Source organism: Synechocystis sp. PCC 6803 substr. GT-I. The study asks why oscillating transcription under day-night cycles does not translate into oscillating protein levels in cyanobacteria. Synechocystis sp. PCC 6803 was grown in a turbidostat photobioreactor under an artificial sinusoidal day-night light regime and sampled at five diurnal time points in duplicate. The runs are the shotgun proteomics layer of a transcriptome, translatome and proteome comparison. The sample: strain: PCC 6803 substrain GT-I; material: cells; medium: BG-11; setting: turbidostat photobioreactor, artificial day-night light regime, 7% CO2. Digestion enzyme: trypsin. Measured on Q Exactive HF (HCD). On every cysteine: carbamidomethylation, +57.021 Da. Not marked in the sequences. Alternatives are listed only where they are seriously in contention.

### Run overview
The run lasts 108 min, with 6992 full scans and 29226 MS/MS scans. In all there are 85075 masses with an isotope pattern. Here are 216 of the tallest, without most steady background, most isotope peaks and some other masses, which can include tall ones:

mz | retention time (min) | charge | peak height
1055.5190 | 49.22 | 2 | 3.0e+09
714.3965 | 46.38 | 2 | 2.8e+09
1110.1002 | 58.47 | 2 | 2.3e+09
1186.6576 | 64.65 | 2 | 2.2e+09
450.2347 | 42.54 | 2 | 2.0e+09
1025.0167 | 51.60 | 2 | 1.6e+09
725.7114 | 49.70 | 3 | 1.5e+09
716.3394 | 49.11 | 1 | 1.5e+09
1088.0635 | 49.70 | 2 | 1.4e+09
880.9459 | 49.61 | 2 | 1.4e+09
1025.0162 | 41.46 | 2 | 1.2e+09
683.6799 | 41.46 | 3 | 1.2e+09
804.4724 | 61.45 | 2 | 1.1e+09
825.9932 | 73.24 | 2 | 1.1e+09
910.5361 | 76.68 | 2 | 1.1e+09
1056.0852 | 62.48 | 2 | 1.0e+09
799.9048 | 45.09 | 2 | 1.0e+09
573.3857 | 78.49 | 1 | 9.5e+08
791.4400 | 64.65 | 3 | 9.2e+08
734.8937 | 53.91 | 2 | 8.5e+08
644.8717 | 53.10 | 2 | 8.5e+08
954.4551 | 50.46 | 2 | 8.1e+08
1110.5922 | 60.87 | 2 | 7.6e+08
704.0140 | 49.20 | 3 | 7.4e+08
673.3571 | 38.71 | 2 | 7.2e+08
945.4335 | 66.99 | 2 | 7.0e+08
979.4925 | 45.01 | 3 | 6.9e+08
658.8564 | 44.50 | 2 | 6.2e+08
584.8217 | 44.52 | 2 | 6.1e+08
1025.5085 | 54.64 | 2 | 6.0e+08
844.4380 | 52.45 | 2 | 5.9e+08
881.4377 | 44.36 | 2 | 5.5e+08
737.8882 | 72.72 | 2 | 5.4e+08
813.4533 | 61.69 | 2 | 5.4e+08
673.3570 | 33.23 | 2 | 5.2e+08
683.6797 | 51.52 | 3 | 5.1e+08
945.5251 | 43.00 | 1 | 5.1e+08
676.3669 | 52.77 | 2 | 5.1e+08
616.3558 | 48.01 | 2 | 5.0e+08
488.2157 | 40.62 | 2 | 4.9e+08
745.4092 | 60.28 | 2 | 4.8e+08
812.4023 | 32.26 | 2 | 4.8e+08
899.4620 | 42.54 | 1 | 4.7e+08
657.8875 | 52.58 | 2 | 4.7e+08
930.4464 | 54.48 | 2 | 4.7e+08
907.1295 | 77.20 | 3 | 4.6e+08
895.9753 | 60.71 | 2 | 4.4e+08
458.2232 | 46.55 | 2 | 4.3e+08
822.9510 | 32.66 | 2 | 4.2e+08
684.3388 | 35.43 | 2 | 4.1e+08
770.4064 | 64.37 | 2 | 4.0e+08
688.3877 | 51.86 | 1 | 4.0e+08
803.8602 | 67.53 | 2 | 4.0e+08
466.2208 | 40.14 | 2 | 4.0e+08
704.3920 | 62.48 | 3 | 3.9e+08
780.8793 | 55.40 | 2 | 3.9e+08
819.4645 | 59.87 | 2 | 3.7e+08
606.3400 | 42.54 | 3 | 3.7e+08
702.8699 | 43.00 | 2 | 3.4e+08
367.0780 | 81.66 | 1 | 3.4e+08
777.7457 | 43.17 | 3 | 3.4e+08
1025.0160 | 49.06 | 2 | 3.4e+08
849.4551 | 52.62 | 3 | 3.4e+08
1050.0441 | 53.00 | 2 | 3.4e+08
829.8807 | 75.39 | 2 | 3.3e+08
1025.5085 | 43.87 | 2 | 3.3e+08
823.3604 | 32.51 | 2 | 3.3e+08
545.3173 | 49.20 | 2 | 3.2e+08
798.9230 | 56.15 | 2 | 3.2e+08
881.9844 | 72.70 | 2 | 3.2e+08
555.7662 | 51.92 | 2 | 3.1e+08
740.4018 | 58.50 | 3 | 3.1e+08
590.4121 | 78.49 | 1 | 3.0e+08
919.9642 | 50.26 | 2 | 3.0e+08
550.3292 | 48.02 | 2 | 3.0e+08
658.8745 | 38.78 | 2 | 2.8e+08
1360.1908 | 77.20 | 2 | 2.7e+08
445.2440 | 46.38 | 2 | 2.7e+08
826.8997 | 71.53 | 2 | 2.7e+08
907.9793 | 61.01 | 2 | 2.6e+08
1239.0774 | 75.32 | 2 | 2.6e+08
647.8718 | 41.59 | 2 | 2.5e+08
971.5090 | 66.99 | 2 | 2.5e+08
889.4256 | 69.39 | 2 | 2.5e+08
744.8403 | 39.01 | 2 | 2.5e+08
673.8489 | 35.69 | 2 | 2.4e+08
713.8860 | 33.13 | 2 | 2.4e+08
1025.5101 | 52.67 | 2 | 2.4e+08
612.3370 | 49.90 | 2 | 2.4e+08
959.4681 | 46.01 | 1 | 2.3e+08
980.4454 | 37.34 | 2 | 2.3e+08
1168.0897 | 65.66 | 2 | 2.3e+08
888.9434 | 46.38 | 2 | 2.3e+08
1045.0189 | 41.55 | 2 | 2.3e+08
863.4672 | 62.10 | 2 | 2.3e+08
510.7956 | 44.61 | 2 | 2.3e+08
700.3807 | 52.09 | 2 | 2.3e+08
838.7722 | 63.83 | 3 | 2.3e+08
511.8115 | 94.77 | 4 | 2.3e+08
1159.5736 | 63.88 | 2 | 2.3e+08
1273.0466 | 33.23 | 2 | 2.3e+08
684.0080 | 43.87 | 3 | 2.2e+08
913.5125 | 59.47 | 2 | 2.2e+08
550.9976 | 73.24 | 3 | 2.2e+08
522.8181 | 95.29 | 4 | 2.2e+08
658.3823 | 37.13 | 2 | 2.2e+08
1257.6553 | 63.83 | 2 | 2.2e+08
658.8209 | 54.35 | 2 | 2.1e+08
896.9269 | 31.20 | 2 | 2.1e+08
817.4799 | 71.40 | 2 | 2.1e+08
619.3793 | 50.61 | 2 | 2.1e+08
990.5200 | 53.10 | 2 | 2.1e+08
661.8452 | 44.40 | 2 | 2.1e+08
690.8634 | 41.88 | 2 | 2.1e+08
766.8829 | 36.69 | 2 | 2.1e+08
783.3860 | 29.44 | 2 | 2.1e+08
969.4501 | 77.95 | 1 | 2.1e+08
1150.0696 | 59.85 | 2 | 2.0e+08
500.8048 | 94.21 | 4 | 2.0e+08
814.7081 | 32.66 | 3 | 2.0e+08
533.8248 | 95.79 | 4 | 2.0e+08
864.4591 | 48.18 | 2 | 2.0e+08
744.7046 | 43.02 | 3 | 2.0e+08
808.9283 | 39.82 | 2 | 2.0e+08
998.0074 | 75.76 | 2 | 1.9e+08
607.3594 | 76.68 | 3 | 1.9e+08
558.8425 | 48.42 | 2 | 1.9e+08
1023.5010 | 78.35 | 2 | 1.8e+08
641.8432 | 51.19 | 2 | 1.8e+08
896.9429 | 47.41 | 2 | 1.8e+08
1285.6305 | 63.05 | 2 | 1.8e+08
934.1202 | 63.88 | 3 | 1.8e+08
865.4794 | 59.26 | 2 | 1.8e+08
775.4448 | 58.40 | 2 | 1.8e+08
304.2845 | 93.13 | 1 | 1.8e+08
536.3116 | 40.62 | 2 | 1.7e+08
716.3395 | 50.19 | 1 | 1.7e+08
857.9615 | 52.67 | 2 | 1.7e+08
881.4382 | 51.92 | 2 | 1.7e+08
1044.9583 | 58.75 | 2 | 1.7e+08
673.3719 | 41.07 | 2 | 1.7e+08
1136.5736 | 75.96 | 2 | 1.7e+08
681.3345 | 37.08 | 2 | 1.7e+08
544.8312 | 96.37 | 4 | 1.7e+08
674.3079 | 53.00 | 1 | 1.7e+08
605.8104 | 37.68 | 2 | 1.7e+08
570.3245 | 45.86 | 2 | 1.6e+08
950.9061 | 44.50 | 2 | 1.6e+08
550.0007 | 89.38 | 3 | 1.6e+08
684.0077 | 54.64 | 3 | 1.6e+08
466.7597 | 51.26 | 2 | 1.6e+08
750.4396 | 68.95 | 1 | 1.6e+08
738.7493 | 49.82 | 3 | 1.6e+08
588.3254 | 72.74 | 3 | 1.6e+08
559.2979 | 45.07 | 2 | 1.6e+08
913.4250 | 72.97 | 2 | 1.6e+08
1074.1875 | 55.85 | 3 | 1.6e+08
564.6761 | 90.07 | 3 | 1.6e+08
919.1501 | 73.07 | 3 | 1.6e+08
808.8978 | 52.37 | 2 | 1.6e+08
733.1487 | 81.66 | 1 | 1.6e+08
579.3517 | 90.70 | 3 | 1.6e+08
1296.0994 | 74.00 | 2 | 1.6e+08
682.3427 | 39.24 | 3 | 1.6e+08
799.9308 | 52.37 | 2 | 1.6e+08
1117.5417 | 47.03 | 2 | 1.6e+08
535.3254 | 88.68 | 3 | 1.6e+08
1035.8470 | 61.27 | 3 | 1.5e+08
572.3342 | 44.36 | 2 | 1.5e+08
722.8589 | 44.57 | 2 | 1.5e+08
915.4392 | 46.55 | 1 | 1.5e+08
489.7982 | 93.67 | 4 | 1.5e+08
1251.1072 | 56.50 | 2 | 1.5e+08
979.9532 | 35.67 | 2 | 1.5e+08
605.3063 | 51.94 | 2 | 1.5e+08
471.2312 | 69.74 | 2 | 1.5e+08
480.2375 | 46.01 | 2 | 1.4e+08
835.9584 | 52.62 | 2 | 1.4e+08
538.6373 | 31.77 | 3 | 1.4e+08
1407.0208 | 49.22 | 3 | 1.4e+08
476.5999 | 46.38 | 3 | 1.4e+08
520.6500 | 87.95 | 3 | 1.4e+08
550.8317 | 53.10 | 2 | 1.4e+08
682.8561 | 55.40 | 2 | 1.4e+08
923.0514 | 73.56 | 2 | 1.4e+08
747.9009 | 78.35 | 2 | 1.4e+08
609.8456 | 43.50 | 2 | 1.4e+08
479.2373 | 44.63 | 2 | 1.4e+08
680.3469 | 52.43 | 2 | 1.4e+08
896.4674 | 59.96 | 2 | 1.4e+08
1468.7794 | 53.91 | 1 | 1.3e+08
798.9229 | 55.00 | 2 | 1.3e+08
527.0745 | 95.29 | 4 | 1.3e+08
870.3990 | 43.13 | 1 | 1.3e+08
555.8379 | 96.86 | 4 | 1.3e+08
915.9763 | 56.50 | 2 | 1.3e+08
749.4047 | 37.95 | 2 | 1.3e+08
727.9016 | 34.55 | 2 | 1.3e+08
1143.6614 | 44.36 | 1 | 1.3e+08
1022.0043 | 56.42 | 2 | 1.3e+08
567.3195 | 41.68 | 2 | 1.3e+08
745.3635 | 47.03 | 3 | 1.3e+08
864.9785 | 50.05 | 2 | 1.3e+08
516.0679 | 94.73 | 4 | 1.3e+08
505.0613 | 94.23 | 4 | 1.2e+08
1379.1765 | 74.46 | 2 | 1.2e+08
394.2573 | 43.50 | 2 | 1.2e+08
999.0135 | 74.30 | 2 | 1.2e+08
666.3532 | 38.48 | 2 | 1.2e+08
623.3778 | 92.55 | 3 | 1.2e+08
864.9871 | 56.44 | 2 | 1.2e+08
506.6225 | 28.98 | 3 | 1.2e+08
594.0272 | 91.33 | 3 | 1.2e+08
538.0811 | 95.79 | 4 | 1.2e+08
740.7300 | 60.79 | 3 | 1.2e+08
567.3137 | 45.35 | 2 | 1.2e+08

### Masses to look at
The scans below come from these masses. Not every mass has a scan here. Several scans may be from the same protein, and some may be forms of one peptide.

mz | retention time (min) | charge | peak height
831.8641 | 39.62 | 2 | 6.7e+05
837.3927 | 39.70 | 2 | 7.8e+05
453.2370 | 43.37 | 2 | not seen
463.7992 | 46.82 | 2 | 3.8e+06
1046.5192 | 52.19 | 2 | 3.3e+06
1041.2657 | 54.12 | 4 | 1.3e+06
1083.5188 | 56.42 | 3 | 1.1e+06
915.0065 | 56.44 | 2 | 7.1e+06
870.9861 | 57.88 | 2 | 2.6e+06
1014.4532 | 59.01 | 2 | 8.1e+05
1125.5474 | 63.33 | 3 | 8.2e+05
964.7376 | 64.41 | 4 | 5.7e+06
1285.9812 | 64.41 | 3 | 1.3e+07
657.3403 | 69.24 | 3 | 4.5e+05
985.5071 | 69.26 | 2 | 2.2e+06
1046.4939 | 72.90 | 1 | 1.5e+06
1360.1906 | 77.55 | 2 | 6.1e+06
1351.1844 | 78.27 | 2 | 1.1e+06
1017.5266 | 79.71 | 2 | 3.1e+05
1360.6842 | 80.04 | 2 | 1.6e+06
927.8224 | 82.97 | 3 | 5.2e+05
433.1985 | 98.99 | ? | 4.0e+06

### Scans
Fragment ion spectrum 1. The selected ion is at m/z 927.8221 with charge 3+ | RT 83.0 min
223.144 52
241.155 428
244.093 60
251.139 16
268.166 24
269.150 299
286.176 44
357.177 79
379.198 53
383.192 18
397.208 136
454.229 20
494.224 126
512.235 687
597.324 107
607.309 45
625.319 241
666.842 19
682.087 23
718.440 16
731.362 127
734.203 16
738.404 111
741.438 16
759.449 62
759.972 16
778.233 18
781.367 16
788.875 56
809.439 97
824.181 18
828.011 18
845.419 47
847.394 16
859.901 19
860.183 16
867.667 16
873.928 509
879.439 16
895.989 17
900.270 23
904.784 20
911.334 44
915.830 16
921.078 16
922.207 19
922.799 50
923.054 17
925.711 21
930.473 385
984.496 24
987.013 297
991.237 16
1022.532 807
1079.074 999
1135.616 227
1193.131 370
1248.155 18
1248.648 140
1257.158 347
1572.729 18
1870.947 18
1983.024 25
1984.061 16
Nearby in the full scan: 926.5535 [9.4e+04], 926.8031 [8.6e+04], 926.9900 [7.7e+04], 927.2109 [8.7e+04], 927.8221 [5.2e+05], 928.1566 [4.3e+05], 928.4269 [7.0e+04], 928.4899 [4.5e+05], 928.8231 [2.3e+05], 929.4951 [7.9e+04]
Candidate peptides:
1. (+26.02)-ELQDIIAILGLDELSEEDRLTVDR, fairly high
Ion assignments: {"241.155": "a2", "244.093": "int. QD", "251.139": "b2-H2O", "269.150": "b2", "357.177": "int. LQD", "379.198": "b3-H2O", "397.208": "b3", "494.224": "b4-H2O", "512.235": "b4", "597.324": "a5", "607.309": "b5-H2O", "625.319": "b5", "666.842": "y11++", "731.362": "y12++", "738.404": "b6", "741.438": "y6-H2O", "759.449": "y6", "788.875": "y13++", "809.439": "b7", "845.419": "y14++", "873.928": "y15++", "930.473": "y16++", "987.013": "y17++", "1022.532": "y18++", "1079.074": "y19++", "1135.616": "y20++", "1193.131": "y21++", "1248.155": "y22-H2O++", "1248.648": "y22-NH3++", "1257.158": "y22++"}

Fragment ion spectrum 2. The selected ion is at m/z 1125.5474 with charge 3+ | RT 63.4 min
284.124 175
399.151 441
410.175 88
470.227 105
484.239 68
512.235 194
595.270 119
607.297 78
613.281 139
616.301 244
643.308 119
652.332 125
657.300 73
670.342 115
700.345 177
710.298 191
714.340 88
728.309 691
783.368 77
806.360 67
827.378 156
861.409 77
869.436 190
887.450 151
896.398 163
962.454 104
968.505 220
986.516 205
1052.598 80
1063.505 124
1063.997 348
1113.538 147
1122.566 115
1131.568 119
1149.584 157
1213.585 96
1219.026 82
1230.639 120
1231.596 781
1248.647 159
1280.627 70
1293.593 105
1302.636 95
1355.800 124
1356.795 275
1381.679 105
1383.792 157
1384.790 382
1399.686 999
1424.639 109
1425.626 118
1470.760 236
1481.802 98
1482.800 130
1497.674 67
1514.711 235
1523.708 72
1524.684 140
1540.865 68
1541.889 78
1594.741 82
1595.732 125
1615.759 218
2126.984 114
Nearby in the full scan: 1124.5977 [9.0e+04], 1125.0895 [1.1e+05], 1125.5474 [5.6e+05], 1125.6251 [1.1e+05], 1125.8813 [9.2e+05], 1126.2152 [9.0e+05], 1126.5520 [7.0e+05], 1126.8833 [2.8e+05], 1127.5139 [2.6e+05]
Candidate peptides:
1. EGSITSIQAVYVPADDLTDPAPATTFAHLDGTT, fairly high
Ion assignments: {"284.124": "int. PAD", "399.151": "int. PADD", "470.227": "b5-H2O", "512.235": "int. PADDL", "607.297": "y12-H2O++", "613.281": "int. PADDLT", "616.301": "y12++", "643.308": "y6", "670.342": "b7-H2O", "700.345": "y14++", "714.340": "y7", "861.409": "y8", "869.436": "b9-H2O", "887.450": "b9", "962.454": "y9", "968.505": "b10-H2O", "986.516": "b10", "1063.505": "y10", "1063.997": "y21++", "1113.538": "y22++", "1131.568": "b11-H2O", "1149.584": "b11", "1213.585": "y12-H2O", "1230.639": "b12-H2O", "1231.596": "y12", "1248.647": "b12", "1302.636": "y13", "1381.679": "y14-H2O", "1399.686": "y14", "1514.711": "y15", "1615.759": "y16", "2126.984": "y21"}

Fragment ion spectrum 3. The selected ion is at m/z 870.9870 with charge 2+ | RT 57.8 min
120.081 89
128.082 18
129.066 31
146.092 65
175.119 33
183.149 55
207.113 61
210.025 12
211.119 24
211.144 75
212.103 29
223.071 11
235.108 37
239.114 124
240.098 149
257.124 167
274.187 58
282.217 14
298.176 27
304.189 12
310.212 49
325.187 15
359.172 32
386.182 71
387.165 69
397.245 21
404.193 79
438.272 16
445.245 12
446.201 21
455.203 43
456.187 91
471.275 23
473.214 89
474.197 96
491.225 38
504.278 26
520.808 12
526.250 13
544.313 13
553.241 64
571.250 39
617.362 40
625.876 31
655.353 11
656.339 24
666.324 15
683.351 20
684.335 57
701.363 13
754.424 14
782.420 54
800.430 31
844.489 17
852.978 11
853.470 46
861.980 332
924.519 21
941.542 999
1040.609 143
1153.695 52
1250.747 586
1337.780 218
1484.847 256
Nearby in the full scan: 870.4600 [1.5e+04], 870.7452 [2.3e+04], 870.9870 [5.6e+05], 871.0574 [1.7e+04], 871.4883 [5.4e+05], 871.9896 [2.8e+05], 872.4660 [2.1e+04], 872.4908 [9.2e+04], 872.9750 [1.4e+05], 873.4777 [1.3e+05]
Candidate peptides:
1. QQFSPLVPNIITEVR, high
Ion assignments: {"120.081": "immonium F", "175.119": "y1", "183.149": "int. PL-CO", "207.113": "int. FS-CO", "211.144": "int. PL", "212.103": "int. PN", "235.108": "int. FS", "239.114": "b2-H2O", "240.098": "b2-NH3", "257.124": "b2", "274.187": "y2", "298.176": "int. SPL", "310.212": "int. PLV", "325.187": "int. PNI", "386.182": "b3-H2O", "387.165": "b3-NH3", "397.245": "int. SPLV", "404.193": "b3", "438.272": "int. PNII", "445.245": "int. FSPL", "471.275": "y8++", "473.214": "b4-H2O", "474.197": "b4-NH3", "491.225": "b4", "504.278": "y4", "520.808": "y9++", "571.250": "b5-NH3", "617.362": "y5", "625.876": "y11++", "683.351": "b6-H2O", "684.335": "b6-NH3", "701.363": "b6", "782.420": "b7-H2O", "800.430": "b7", "844.489": "y7", "861.980": "prec-H2O++", "924.519": "y8-NH3", "941.542": "y8", "1040.609": "y9", "1153.695": "y10", "1250.747": "y11", "1337.780": "y12", "1484.847": "y13"}

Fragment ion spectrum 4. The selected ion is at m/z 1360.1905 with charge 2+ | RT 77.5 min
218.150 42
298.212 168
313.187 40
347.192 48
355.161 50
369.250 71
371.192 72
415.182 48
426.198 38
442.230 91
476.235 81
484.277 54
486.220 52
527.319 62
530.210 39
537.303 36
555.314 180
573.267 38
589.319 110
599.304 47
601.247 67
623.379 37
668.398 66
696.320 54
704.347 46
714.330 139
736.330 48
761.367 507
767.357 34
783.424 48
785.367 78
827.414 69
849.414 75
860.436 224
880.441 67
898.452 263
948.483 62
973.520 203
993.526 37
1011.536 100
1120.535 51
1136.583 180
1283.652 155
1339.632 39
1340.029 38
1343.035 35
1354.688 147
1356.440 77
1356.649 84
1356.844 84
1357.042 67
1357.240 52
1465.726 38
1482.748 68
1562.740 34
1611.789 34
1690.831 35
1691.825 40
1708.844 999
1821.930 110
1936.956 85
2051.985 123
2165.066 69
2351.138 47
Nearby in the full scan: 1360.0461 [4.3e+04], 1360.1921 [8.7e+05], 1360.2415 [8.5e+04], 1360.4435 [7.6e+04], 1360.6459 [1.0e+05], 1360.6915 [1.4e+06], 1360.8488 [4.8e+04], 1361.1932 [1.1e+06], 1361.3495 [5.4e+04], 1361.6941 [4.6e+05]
Candidate peptides:
1. AILAGELDDLPEQAFYLVGDIEEAK, high
Ion assignments: {"218.150": "y2", "298.212": "b3", "347.192": "y3", "355.161": "int. PEQ", "369.250": "b4", "371.192": "int. LAGE", "415.182": "int. GELD", "426.198": "int. PEQA", "476.235": "y4", "527.319": "a6", "537.303": "b6-H2O", "555.314": "b6", "573.267": "int. PEQAF", "589.319": "y5", "668.398": "b7", "704.347": "y6", "736.330": "int. PEQAFY", "761.367": "y7", "783.424": "b8", "860.436": "y8", "880.441": "b9-H2O", "898.452": "b9", "973.520": "y9", "993.526": "b10-H2O", "1011.536": "b10", "1136.583": "y10", "1283.652": "y11", "1354.688": "y12", "1465.726": "y13-NH3", "1482.748": "y13", "1611.789": "y14", "1690.831": "y15-H2O", "1691.825": "y15-NH3", "1708.844": "y15", "1821.930": "y16", "1936.956": "y17", "2051.985": "y18", "2165.066": "y19", "2351.138": "y21"}

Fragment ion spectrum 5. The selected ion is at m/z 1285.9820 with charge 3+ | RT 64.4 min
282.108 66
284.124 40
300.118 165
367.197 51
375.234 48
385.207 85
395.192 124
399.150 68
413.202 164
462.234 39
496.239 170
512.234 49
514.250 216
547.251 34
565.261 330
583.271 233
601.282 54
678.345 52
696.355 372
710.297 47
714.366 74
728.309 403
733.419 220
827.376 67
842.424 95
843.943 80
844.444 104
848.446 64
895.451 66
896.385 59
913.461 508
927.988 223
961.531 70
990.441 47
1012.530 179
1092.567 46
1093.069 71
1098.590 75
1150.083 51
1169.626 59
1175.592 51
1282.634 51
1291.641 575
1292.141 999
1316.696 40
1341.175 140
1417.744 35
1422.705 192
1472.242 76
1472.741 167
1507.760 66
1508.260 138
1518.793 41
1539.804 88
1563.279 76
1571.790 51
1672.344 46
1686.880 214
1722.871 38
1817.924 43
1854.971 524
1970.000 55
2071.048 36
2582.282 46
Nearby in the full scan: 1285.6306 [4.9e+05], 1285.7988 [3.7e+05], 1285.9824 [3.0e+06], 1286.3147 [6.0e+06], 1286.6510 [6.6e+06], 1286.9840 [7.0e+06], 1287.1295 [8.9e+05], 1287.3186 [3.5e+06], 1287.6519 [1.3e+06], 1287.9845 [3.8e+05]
Candidate peptides:
1. (+26.02)-EGSITSIQAVYVPADDLTDPAPATTFAHLDGTTVLSR, fairly high
Ion assignments: {"282.108": "b3-H2O", "284.124": "int. PAD", "300.118": "b3", "375.234": "y3", "385.207": "a4", "395.192": "b4-H2O", "399.150": "int. PADD", "413.202": "b4", "462.234": "int. QAVY", "496.239": "b5-H2O", "512.234": "int. PADDL", "514.250": "b5", "583.271": "b6-H2O", "601.282": "b6", "696.355": "b7-H2O", "714.366": "b7", "733.419": "y7", "842.424": "b8", "843.943": "y16++", "844.444": "y16++ M+1", "848.446": "y8", "895.451": "b9-H2O", "913.461": "b9", "927.988": "y18++", "961.531": "y9", "1012.530": "b10", "1092.567": "y21++", "1093.069": "y21++ M+1", "1098.590": "y10", "1150.083": "y22++", "1169.626": "y11", "1175.592": "b11", "1282.634": "y25-H2O++", "1291.641": "y25++", "1292.141": "y25++ M+1", "1316.696": "y12", "1341.175": "y26++", "1417.744": "y13", "1422.705": "y27++", "1472.242": "y28++", "1472.741": "y28++ M+1", "1507.760": "y29++", "1508.260": "y29++ M+1", "1518.793": "y14", "1563.279": "y30-NH3++", "1571.790": "y30++", "1686.880": "y16", "1854.971": "y18", "1970.000": "y19", "2071.048": "y20", "2582.282": "y25"}

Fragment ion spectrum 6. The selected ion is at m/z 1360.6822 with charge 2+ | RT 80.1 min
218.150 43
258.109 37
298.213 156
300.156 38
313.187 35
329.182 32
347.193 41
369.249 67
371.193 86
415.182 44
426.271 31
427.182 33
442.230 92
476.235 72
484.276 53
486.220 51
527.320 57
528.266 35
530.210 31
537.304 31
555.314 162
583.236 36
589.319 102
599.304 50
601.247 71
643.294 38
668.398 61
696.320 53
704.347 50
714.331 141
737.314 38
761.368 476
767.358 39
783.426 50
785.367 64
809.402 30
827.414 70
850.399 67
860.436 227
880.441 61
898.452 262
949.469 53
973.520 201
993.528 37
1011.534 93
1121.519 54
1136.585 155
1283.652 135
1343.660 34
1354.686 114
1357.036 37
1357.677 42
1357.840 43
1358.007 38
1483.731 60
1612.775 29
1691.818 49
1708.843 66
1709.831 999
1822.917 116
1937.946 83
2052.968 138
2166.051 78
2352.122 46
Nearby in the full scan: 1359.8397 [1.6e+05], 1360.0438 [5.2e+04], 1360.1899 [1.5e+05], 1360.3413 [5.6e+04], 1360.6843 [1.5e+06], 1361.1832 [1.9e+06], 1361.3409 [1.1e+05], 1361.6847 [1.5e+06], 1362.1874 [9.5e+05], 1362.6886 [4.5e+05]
Relative to scan 4, the neutral mass is about 0.98 Da heavier. The peaks in common include scan 4's y5, y6, y7, y8, y9, y10, y11 and y12. Shifted by that mass: that scan's y13 to 1483.731, y14 to 1612.775, y15 to 1709.831, y16 to 1822.917, y17 to 1937.946.
Candidate peptides:
1. AILAGELDDLPEQ(+0.98)AFYLVGDIEEAK, high
Ion assignments: {"218.150": "y2", "258.109": "int. AGE", "298.213": "b3", "300.156": "int. GEL", "329.182": "y3-H2O", "347.193": "y3", "369.249": "b4", "371.193": "int. LAGE", "415.182": "int. GELD", "426.271": "b5", "427.182": "int. PEQ(+0.98)A", "476.235": "y4", "527.320": "a6", "537.304": "b6-H2O", "555.314": "b6", "589.319": "y5", "668.398": "b7", "704.347": "y6", "737.314": "int. PEQ(+0.98)AFY", "761.368": "y7", "783.426": "b8", "860.436": "y8", "880.441": "b9-H2O", "898.452": "b9", "973.520": "y9", "993.528": "b10-H2O", "1011.534": "b10", "1136.585": "y10", "1283.652": "y11", "1354.686": "y12", "1483.731": "y13", "1612.775": "y14", "1691.818": "y15-H2O", "1709.831": "y15", "1822.917": "y16", "1937.946": "y17", "2052.968": "y18", "2166.051": "y19", "2352.122": "y21"}

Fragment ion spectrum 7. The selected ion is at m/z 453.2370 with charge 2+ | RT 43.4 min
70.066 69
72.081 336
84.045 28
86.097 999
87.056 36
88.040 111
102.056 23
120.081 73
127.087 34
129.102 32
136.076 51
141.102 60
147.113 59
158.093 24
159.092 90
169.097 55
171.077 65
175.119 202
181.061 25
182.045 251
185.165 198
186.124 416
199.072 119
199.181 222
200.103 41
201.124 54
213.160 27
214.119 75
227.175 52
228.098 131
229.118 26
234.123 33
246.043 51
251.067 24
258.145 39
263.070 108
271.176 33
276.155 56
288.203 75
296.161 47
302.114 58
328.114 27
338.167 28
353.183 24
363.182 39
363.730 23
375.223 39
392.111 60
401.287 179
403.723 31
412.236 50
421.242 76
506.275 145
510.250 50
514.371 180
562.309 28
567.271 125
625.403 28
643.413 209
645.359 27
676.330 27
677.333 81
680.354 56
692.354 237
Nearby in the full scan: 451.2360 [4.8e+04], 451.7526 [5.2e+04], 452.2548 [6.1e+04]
Candidate peptides:
1. NVWSMIR, high
Ion assignments: {"72.081": "immonium V", "86.097": "immonium L/I", "87.056": "a1", "158.093": "y1-NH3", "159.092": "immonium W", "175.119": "y1", "186.124": "a2", "214.119": "b2", "271.176": "y2-NH3", "288.203": "y2", "338.167": "y5-NH3++", "506.275": "y4", "692.354": "y5"}

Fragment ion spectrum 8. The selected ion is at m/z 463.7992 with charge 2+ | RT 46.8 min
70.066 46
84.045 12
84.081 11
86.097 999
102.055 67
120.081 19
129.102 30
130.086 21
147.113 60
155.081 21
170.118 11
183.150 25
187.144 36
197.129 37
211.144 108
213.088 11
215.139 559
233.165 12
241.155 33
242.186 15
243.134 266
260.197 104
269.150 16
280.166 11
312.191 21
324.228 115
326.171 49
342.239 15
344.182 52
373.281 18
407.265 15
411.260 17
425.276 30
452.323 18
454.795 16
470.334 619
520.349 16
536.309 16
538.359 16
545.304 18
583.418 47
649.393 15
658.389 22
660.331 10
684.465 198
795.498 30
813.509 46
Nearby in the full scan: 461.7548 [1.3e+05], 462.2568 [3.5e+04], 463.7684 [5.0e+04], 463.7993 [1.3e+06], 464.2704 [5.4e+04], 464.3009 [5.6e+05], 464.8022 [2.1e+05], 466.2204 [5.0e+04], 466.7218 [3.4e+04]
Candidate peptides:
1. LETIPLLK, high
Ion assignments: {"70.066": "immonium P", "84.045": "immonium E-H2O", "84.081": "immonium K-NH3", "86.097": "immonium L/I", "102.055": "immonium E", "129.102": "y1-H2O", "130.086": "y1-NH3", "147.113": "y1", "183.150": "int. IP-CO", "211.144": "int. IP", "215.139": "a2", "242.186": "y2-H2O", "243.134": "b2", "260.197": "y2", "312.191": "int. TIP", "324.228": "int. IPL", "326.171": "b3-H2O", "344.182": "b3", "373.281": "y3", "425.276": "int. TIPL", "452.323": "y4-H2O", "454.795": "prec-H2O++", "470.334": "y4", "536.309": "b5-H2O", "583.418": "y5", "649.393": "b6-H2O", "684.465": "y6", "795.498": "y7-H2O", "813.509": "y7"}

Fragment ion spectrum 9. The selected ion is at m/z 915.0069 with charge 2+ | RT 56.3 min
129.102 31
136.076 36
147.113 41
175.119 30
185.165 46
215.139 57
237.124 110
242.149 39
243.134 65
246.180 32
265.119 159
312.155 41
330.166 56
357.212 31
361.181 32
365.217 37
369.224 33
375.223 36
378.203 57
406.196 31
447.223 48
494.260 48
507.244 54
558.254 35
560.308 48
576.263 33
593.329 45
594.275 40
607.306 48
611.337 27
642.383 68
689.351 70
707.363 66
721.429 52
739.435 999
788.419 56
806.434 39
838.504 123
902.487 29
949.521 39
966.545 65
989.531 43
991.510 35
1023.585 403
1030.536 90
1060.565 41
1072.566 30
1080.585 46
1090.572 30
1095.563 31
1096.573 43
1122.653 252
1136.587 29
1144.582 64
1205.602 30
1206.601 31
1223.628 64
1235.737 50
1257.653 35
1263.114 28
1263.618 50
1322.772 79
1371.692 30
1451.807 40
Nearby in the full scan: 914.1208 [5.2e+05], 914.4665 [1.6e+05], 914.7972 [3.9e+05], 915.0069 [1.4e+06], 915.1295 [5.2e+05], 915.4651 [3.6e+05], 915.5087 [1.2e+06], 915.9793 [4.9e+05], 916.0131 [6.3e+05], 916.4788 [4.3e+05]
Candidate peptides:
1. TYLESLVGQVPPGIEVK, high
Ion assignments: {"129.102": "y1-H2O", "136.076": "immonium Y", "147.113": "y1", "215.139": "int. LE-CO", "237.124": "a2", "243.134": "int. LE", "246.180": "y2", "265.119": "b2", "312.155": "int. LES-H2O", "330.166": "int. LES", "357.212": "y3-H2O", "365.217": "int. PPGI", "375.223": "y3", "378.203": "b3", "406.196": "int. YLE", "494.260": "int. PPGIE", "507.244": "b4", "576.263": "b5-H2O", "593.329": "int. PPGIEV", "594.275": "b5", "642.383": "y6", "689.351": "b6-H2O", "707.363": "b6", "721.429": "y7-H2O", "739.435": "y7", "788.419": "b7-H2O", "806.434": "b7", "838.504": "y8", "991.510": "b9", "1023.585": "y10", "1072.566": "b10-H2O", "1090.572": "b10", "1122.653": "y11", "1235.737": "y12", "1322.772": "y13", "1451.807": "y14"}

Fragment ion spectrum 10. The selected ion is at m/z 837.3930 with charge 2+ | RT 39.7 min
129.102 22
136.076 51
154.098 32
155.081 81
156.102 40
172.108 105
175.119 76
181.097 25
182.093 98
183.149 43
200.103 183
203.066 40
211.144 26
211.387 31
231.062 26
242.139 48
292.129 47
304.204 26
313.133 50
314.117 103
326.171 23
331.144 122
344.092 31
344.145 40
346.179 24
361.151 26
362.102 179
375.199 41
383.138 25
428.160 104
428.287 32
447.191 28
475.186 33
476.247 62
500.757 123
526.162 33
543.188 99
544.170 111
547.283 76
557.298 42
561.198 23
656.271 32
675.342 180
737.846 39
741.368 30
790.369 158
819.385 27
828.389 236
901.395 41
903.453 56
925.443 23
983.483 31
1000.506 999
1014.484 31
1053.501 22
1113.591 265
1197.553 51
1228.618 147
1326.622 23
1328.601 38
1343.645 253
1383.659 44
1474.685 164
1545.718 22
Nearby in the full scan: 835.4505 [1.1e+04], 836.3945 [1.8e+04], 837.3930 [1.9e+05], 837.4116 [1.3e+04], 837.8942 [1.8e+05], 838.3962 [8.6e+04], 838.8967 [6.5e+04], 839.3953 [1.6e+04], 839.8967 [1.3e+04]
Candidate peptides:
1. VVM(+15.99)ADQLCGQFYAR, fairly high
Ion assignments: {"136.076": "immonium Y", "175.119": "y1", "346.179": "b3", "741.368": "y6", "828.389": "prec-H2O++", "901.395": "y7", "1014.484": "y8", "1328.601": "y11"}

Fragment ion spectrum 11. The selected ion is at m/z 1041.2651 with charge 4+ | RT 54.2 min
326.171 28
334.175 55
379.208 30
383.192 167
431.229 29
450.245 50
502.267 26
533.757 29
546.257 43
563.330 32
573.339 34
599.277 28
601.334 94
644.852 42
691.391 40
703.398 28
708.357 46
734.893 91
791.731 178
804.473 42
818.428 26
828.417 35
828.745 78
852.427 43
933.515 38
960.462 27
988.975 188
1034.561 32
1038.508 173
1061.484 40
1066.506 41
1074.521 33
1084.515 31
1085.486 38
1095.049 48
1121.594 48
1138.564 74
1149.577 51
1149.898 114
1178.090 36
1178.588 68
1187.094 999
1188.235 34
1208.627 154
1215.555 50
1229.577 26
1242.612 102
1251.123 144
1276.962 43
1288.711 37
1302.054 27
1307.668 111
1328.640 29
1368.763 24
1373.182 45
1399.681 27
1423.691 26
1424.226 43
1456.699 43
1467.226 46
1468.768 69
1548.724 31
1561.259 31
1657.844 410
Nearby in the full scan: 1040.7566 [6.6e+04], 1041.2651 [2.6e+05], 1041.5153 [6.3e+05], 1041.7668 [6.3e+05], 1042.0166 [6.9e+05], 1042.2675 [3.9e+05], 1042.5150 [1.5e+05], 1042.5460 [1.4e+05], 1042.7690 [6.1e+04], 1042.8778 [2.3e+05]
Candidate peptides:
1. GIYPAVDPLDSTSTMLQPSIVGSEHYDTAREVQSTLQR, high
Ion assignments: {"326.171": "int. DPL", "334.175": "b3", "383.192": "int. PAVD", "431.229": "b4", "502.267": "b5", "573.339": "a6", "601.334": "b6", "644.852": "y11++", "791.731": "y21+++", "852.427": "y14++", "960.462": "y16++", "988.975": "y17++", "1038.508": "y18++", "1095.049": "y19++", "1138.564": "y20++", "1149.577": "y31+++", "1178.090": "y21-H2O++", "1178.588": "y21-NH3++", "1187.094": "y21++", "1242.612": "y22-NH3++", "1251.123": "y22++", "1276.962": "y35+++", "1307.668": "y23++", "1373.182": "y24++", "1399.681": "b14-H2O", "1467.226": "y26++", "1548.724": "b15", "1561.259": "y28++"}

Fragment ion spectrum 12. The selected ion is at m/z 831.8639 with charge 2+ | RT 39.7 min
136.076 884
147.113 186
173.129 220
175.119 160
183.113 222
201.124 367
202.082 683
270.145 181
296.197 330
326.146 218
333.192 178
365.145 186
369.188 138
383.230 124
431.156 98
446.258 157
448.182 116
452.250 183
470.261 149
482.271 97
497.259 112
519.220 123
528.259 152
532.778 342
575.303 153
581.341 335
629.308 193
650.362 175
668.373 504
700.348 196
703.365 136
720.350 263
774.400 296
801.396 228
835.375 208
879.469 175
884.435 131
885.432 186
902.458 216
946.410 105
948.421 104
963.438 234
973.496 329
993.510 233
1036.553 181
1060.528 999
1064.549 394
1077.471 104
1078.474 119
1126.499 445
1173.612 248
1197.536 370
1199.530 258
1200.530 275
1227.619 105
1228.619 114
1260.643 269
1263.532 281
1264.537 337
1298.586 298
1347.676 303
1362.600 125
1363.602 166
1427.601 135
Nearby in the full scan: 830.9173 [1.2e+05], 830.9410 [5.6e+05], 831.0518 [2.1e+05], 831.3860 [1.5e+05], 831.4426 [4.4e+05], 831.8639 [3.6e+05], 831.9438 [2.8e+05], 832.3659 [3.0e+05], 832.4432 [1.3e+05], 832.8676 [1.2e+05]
Candidate peptides:
1. SNYTAYQDCNLWK, high
Ion assignments: {"136.076": "immonium Y", "147.113": "y1", "202.082": "b2", "333.192": "y2", "365.145": "b3", "448.182": "b4-H2O", "519.220": "b5-H2O", "720.350": "y5", "835.375": "y6", "946.410": "y7-NH3", "963.438": "y7", "1126.499": "y8", "1197.536": "y9", "1298.586": "y10"}
Probable second peptide in the scan: VTLSSISAQAQEGELK (2+), giving b2 201.124, y4 446.258, y5 575.303, y6 703.365, y7 774.400, y8 902.458, y9 973.496, y10 1060.528, y11 1173.612, y12 1260.643, y13 1347.676

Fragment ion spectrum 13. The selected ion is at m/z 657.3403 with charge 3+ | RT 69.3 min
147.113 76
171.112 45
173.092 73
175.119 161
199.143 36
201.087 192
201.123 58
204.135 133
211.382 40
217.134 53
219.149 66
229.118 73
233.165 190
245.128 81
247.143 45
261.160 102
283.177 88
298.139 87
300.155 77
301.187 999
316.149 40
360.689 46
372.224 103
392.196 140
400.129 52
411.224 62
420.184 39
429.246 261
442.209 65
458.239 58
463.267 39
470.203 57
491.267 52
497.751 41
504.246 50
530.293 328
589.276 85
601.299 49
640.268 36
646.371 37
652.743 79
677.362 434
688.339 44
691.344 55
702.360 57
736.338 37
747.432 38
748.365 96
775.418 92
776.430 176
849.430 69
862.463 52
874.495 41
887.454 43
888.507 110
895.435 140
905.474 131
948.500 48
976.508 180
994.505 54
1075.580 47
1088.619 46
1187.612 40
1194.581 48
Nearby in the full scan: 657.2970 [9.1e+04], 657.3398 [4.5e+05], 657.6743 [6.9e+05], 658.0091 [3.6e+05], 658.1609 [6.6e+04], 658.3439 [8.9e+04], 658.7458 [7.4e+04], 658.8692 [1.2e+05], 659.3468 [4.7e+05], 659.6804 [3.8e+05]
Candidate peptides:
1. FLS(+27.99)QPFFVAEVFTGAPGK, medium
2. (+27.99)-FLSQPFFVAEVFTGAPGK, very low
These differ only in where the modification sits.
Ion assignments, taking the likeliest candidate: {"147.113": "y1", "171.112": "int. VA", "173.092": "int. AE-CO", "201.087": "int. AE", "201.123": "int. LS(+27.99)-CO", "204.135": "y2", "217.134": "int. PF-CO", "219.149": "int. FV-CO", "229.118": "int. LS(+27.99)", "233.165": "a2", "245.128": "int. PF", "247.143": "int. FV", "261.160": "b2", "283.177": "y3-H2O", "300.155": "int. VAE", "301.187": "y3", "372.224": "y4", "392.196": "int. PFF", "429.246": "y5", "491.267": "int. PFFV", "504.246": "b4", "530.293": "y6", "601.299": "b5", "677.362": "y7", "691.344": "int. PFFVAE", "748.365": "b6", "776.430": "y8", "887.454": "y9-H2O", "895.435": "b7", "905.474": "y9", "976.508": "y10", "994.505": "b8", "1075.580": "y11", "1194.581": "b10"}

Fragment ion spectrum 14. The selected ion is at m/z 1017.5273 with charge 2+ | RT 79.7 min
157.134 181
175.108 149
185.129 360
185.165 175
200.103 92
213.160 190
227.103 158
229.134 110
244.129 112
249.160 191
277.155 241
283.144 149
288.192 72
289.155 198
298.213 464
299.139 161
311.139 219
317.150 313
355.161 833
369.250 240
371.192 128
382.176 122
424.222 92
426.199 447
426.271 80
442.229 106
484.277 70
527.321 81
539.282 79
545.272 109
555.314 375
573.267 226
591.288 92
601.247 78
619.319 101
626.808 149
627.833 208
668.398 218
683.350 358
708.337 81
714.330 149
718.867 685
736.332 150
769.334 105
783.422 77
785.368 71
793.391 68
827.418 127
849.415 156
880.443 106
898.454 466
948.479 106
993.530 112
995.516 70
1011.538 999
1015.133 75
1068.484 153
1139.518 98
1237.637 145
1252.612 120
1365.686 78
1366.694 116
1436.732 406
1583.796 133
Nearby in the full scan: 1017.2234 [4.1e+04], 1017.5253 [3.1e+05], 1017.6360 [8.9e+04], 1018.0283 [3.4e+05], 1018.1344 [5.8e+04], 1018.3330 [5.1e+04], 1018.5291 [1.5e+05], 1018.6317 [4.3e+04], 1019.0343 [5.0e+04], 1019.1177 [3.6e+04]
Against scan 4, the neutral mass is about 685.33 Da lighter. The peaks in common include scan 4's b3, b4, b6, b7, b8, b9 and b10. Shifted by that mass: scan 4's y8 to 175.108 (y2 here), y9 to 288.192 (y3 here).
Candidate peptides:
1. AILAGELDDLPEQAFYLVG, high
Ion assignments: {"157.134": "a2", "175.108": "y2", "185.129": "b2", "288.192": "y3", "298.213": "b3", "355.161": "int. PEQ", "369.250": "b4", "371.192": "int. LAGE", "382.176": "int. AFY", "424.222": "int. FYL", "426.199": "int. PEQA", "426.271": "b5", "527.321": "a6", "555.314": "b6", "573.267": "int. PEQAF", "668.398": "b7", "736.332": "int. PEQAFY", "783.422": "b8", "880.443": "b9-H2O", "898.454": "b9", "993.530": "b10-H2O", "1011.538": "b10", "1237.637": "b12", "1365.686": "b13", "1366.694": "b13 M+1", "1436.732": "b14", "1583.796": "b15"}

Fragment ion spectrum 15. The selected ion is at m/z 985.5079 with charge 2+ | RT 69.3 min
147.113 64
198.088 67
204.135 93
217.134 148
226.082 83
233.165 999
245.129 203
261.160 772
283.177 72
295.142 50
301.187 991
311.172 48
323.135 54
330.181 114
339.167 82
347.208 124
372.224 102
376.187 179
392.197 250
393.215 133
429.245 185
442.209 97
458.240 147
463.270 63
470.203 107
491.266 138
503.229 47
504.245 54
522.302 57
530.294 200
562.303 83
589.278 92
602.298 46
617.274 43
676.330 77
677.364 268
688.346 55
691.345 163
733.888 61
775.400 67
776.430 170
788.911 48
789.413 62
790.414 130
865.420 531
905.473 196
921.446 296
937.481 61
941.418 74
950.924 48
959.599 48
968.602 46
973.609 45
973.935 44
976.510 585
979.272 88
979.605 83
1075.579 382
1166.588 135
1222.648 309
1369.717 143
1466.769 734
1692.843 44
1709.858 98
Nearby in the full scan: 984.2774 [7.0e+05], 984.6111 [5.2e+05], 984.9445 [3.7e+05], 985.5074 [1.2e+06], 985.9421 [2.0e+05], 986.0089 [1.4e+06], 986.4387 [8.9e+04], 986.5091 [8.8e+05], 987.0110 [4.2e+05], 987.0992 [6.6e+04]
Candidate peptides:
1. FLS(+27.99)QPFFVAEVFTGAPGK, fairly high
Ion assignments: {"147.113": "y1", "204.135": "y2", "217.134": "int. PF-CO", "233.165": "a2", "245.129": "int. PF", "261.160": "b2", "283.177": "y3-H2O", "295.142": "int. FF", "301.187": "y3", "372.224": "y4", "376.187": "b3", "392.197": "int. PFF", "429.245": "y5", "491.266": "int. PFFV", "504.245": "b4", "530.294": "y6", "562.303": "int. PFFVA", "677.364": "y7", "691.345": "int. PFFVAE", "733.888": "y14++", "776.430": "y8", "788.911": "y15-H2O++", "789.413": "y15-H2O++ M+1", "905.473": "y9", "976.510": "y10", "1075.579": "y11", "1222.648": "y12", "1369.717": "y13", "1466.769": "y14", "1692.843": "y16-NH3", "1709.858": "y16"}

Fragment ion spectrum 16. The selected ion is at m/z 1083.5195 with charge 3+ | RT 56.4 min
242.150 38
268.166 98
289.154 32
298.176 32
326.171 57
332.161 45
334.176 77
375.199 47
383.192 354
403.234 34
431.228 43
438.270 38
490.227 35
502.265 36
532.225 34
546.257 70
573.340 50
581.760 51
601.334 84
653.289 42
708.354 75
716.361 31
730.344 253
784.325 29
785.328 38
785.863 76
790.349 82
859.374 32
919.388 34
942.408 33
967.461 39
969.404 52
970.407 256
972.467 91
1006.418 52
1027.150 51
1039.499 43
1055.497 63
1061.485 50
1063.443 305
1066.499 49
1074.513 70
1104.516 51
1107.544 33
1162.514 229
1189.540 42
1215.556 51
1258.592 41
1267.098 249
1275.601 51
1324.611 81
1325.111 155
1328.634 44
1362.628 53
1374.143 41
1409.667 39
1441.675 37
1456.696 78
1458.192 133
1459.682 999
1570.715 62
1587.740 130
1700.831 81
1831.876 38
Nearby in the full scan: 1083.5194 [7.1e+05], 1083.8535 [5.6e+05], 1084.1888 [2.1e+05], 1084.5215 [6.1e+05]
Compared with scan 11, this peptide measures about 913.49 Da lighter. Shared peaks include scan 11's b3, b4, b5 and b6. Shifted by that mass, divided by the ion's charge: scan 11's y17++ to 532.225 (y9++ here), y18++ to 581.760 (y10++ here), y21++ to 730.344 (y13++ here), y28++ to 1104.516 (y20++ here), y35+++ to 972.467 (y27+++ here).
Candidate peptides:
1. GIYPAVDPLDSTSTMLQPSIVGSEHYDT(+27.99)AR, fairly high
Ion assignments: {"242.150": "int. LQ", "268.166": "int. PAV", "298.176": "int. PSI", "326.171": "int. DPL", "332.161": "int. YPA", "334.176": "b3", "375.199": "y3", "383.192": "int. PAVD", "403.234": "a4", "431.228": "b4", "490.227": "y4", "502.265": "b5", "532.225": "y9++", "573.340": "a6", "581.760": "y10++", "601.334": "b6", "653.289": "y5", "716.361": "b7", "730.344": "y13++", "785.863": "y14-NH3++", "790.349": "y6", "919.388": "y7", "972.467": "y27+++", "1006.418": "y8", "1063.443": "y9", "1104.516": "y20++", "1162.514": "y10", "1267.098": "y23++", "1275.601": "y11", "1324.611": "y24++", "1325.111": "y24++ M+1", "1362.628": "y12", "1374.143": "y25++", "1409.667": "y26++", "1441.675": "y13-H2O", "1458.192": "y27++", "1459.682": "y13", "1570.715": "y14-NH3", "1587.740": "y14", "1700.831": "y15", "1831.876": "y16"}

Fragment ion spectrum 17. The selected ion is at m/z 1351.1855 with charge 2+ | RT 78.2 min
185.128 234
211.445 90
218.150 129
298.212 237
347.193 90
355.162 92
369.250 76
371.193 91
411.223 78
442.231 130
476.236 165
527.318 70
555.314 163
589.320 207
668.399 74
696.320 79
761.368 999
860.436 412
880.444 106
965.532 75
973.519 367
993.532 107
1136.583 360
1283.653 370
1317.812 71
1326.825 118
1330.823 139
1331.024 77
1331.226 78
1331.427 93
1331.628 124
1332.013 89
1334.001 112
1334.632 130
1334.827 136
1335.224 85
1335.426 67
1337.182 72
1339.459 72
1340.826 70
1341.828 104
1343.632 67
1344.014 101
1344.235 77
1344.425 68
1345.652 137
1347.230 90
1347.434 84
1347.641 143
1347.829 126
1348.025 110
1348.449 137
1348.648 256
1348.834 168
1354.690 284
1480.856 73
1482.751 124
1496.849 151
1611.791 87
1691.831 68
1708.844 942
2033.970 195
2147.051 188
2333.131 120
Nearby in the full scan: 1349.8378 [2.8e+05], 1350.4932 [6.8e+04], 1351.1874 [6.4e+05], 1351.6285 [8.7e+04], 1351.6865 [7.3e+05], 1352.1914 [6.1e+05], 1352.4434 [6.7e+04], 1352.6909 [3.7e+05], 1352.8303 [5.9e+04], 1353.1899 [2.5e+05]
Candidate peptides:
1. AILAGELD(-18.01)DLPEQAFYLVGDIEEAK, low
2. AILAGELDD(-18.01)LPEQAFYLVGDIEEAK, low
These differ only in where the modification sits.
Ion assignments, taking the likeliest candidate: {"185.128": "b2", "218.150": "y2", "298.212": "b3", "347.193": "y3", "355.162": "int. PEQ", "369.250": "b4", "371.193": "int. LAGE", "476.236": "y4", "527.318": "a6", "555.314": "b6", "589.320": "y5", "668.399": "b7", "761.368": "y7", "860.436": "y8", "880.444": "b9", "965.532": "a10", "973.519": "y9", "993.532": "b10", "1136.583": "y10", "1283.653": "y11", "1354.690": "y12", "1482.751": "y13", "1611.791": "y14", "1691.831": "y15-NH3", "1708.844": "y15", "2033.970": "y18", "2147.051": "y19", "2333.131": "y21"}

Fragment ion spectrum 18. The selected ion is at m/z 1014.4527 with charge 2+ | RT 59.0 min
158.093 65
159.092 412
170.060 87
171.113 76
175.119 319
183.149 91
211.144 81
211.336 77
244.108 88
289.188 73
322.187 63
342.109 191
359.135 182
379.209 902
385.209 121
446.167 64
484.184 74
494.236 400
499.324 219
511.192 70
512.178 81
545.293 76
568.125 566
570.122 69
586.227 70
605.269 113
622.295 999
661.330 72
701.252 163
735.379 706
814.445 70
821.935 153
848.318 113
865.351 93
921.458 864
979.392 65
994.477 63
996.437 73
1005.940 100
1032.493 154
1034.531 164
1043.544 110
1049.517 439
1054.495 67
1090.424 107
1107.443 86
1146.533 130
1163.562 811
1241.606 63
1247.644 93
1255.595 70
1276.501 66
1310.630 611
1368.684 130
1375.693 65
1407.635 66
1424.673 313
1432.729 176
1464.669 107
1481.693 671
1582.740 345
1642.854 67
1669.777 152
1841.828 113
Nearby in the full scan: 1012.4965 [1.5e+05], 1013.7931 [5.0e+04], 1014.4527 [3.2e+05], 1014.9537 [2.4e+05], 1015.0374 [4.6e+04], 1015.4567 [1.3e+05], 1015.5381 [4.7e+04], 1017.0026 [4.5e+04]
Candidate peptides:
1. WGDSTGNFNQWIQDGFR, high
Ion assignments: {"158.093": "y1-NH3", "159.092": "immonium W", "175.119": "y1", "244.108": "b2", "322.187": "y2", "359.135": "b3", "379.209": "y3", "446.167": "b4", "494.236": "y4", "586.227": "b6-H2O", "605.269": "y5-NH3", "622.295": "y5", "701.252": "b7-NH3", "735.379": "y6", "848.318": "b8-NH3", "865.351": "b8", "921.458": "y7", "979.392": "b9", "1005.940": "prec-NH3++", "1032.493": "y8-NH3", "1049.517": "y8", "1090.424": "b10-NH3", "1107.443": "b10", "1146.533": "y9-NH3", "1163.562": "y9", "1276.501": "b11-NH3", "1310.630": "y10", "1407.635": "y11-NH3", "1424.673": "y11", "1464.669": "y12-NH3", "1481.693": "y12", "1582.740": "y13", "1669.777": "y14", "1841.828": "y16"}
Probable second peptide in the scan: LGVDPLGGANVGYWEPIAAK (2+), giving b2 171.113, y3 289.188, b4 385.209, y5 499.324, y7 814.445, y9 1034.531, y11 1247.644, y13 1375.693, y14 1432.729, y16 1642.854

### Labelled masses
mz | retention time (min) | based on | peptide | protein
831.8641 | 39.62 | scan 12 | SNYTAYQDCNLWK | Sll1775 protein (P73619)
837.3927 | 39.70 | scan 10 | VVM(+15.99)ADQLCGQFYAR | Sll1775 protein (P73619)
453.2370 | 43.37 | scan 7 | NVWSMIR | Sll1775 protein (P73619)
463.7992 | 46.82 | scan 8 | LETIPLLK | Slr5082 protein (Q6ZEP8)
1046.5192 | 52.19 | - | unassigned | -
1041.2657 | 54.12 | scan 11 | GIYPAVDPLDSTSTMLQPSIVGSEHYDTAREVQSTLQR | atpD
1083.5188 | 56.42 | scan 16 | GIYPAVDPLDSTSTMLQPSIVGSEHYDT(+27.99)AR | atpD
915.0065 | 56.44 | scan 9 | TYLESLVGQVPPGIEVK | Slr0670 protein (P72937)
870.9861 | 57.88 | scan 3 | QQFSPLVPNIITEVR | Slr0670 protein (P72937)
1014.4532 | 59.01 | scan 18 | WGDSTGNFNQWIQDGFR | Sll1775 protein (P73619)
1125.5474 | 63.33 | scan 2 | EGSITSIQAVYVPADDLTDPAPATTFAHLDGTT | atpD
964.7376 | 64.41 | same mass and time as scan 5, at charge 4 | (+26.02)-EGSITSIQAVYVPADDLTDPAPATTFAHLDGTTVLSR | atpD
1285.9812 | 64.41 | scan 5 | (+26.02)-EGSITSIQAVYVPADDLTDPAPATTFAHLDGTTVLSR | atpD
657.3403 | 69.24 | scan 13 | FLS(+27.99)QPFFVAEVFTGAPGK (site uncertain) | atpD
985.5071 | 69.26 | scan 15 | FLS(+27.99)QPFFVAEVFTGAPGK | atpD
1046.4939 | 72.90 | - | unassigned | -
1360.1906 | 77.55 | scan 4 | AILAGELDDLPEQAFYLVGDIEEAK | atpD
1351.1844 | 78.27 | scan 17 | AILAGELD(-18.01)DLPEQAFYLVGDIEEAK (site uncertain) | atpD
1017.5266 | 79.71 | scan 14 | AILAGELDDLPEQAFYLVG | atpD
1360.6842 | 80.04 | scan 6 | AILAGELDDLPEQ(+0.98)AFYLVGDIEEAK | atpD
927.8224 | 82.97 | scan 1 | (+26.02)-ELQDIIAILGLDELSEEDRLTVDR | atpD
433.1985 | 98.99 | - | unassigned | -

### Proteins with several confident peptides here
- Scans 1, 2, 4, 5, 6, 11, 13, 14, 15, 16 and 17: 8 peptides of ATP synthase subunit beta (atpD, P26527). These scans cover residues 308-344, 350-387, 390-413, 420-437 and 450-474 of its 483 residues.
- Scans 3 and 9: 2 peptides of Slr0670 protein (slr0670, P72937). These scans cover residues 60-76 and 221-235 of its 291 residues.
- Scans 7, 10, 12 and 18: 4 peptides of Sll1775 protein (sll1775, P73619). These scans cover residues 214-230, 354-360, 503-515 and 658-671 of its 817 residues.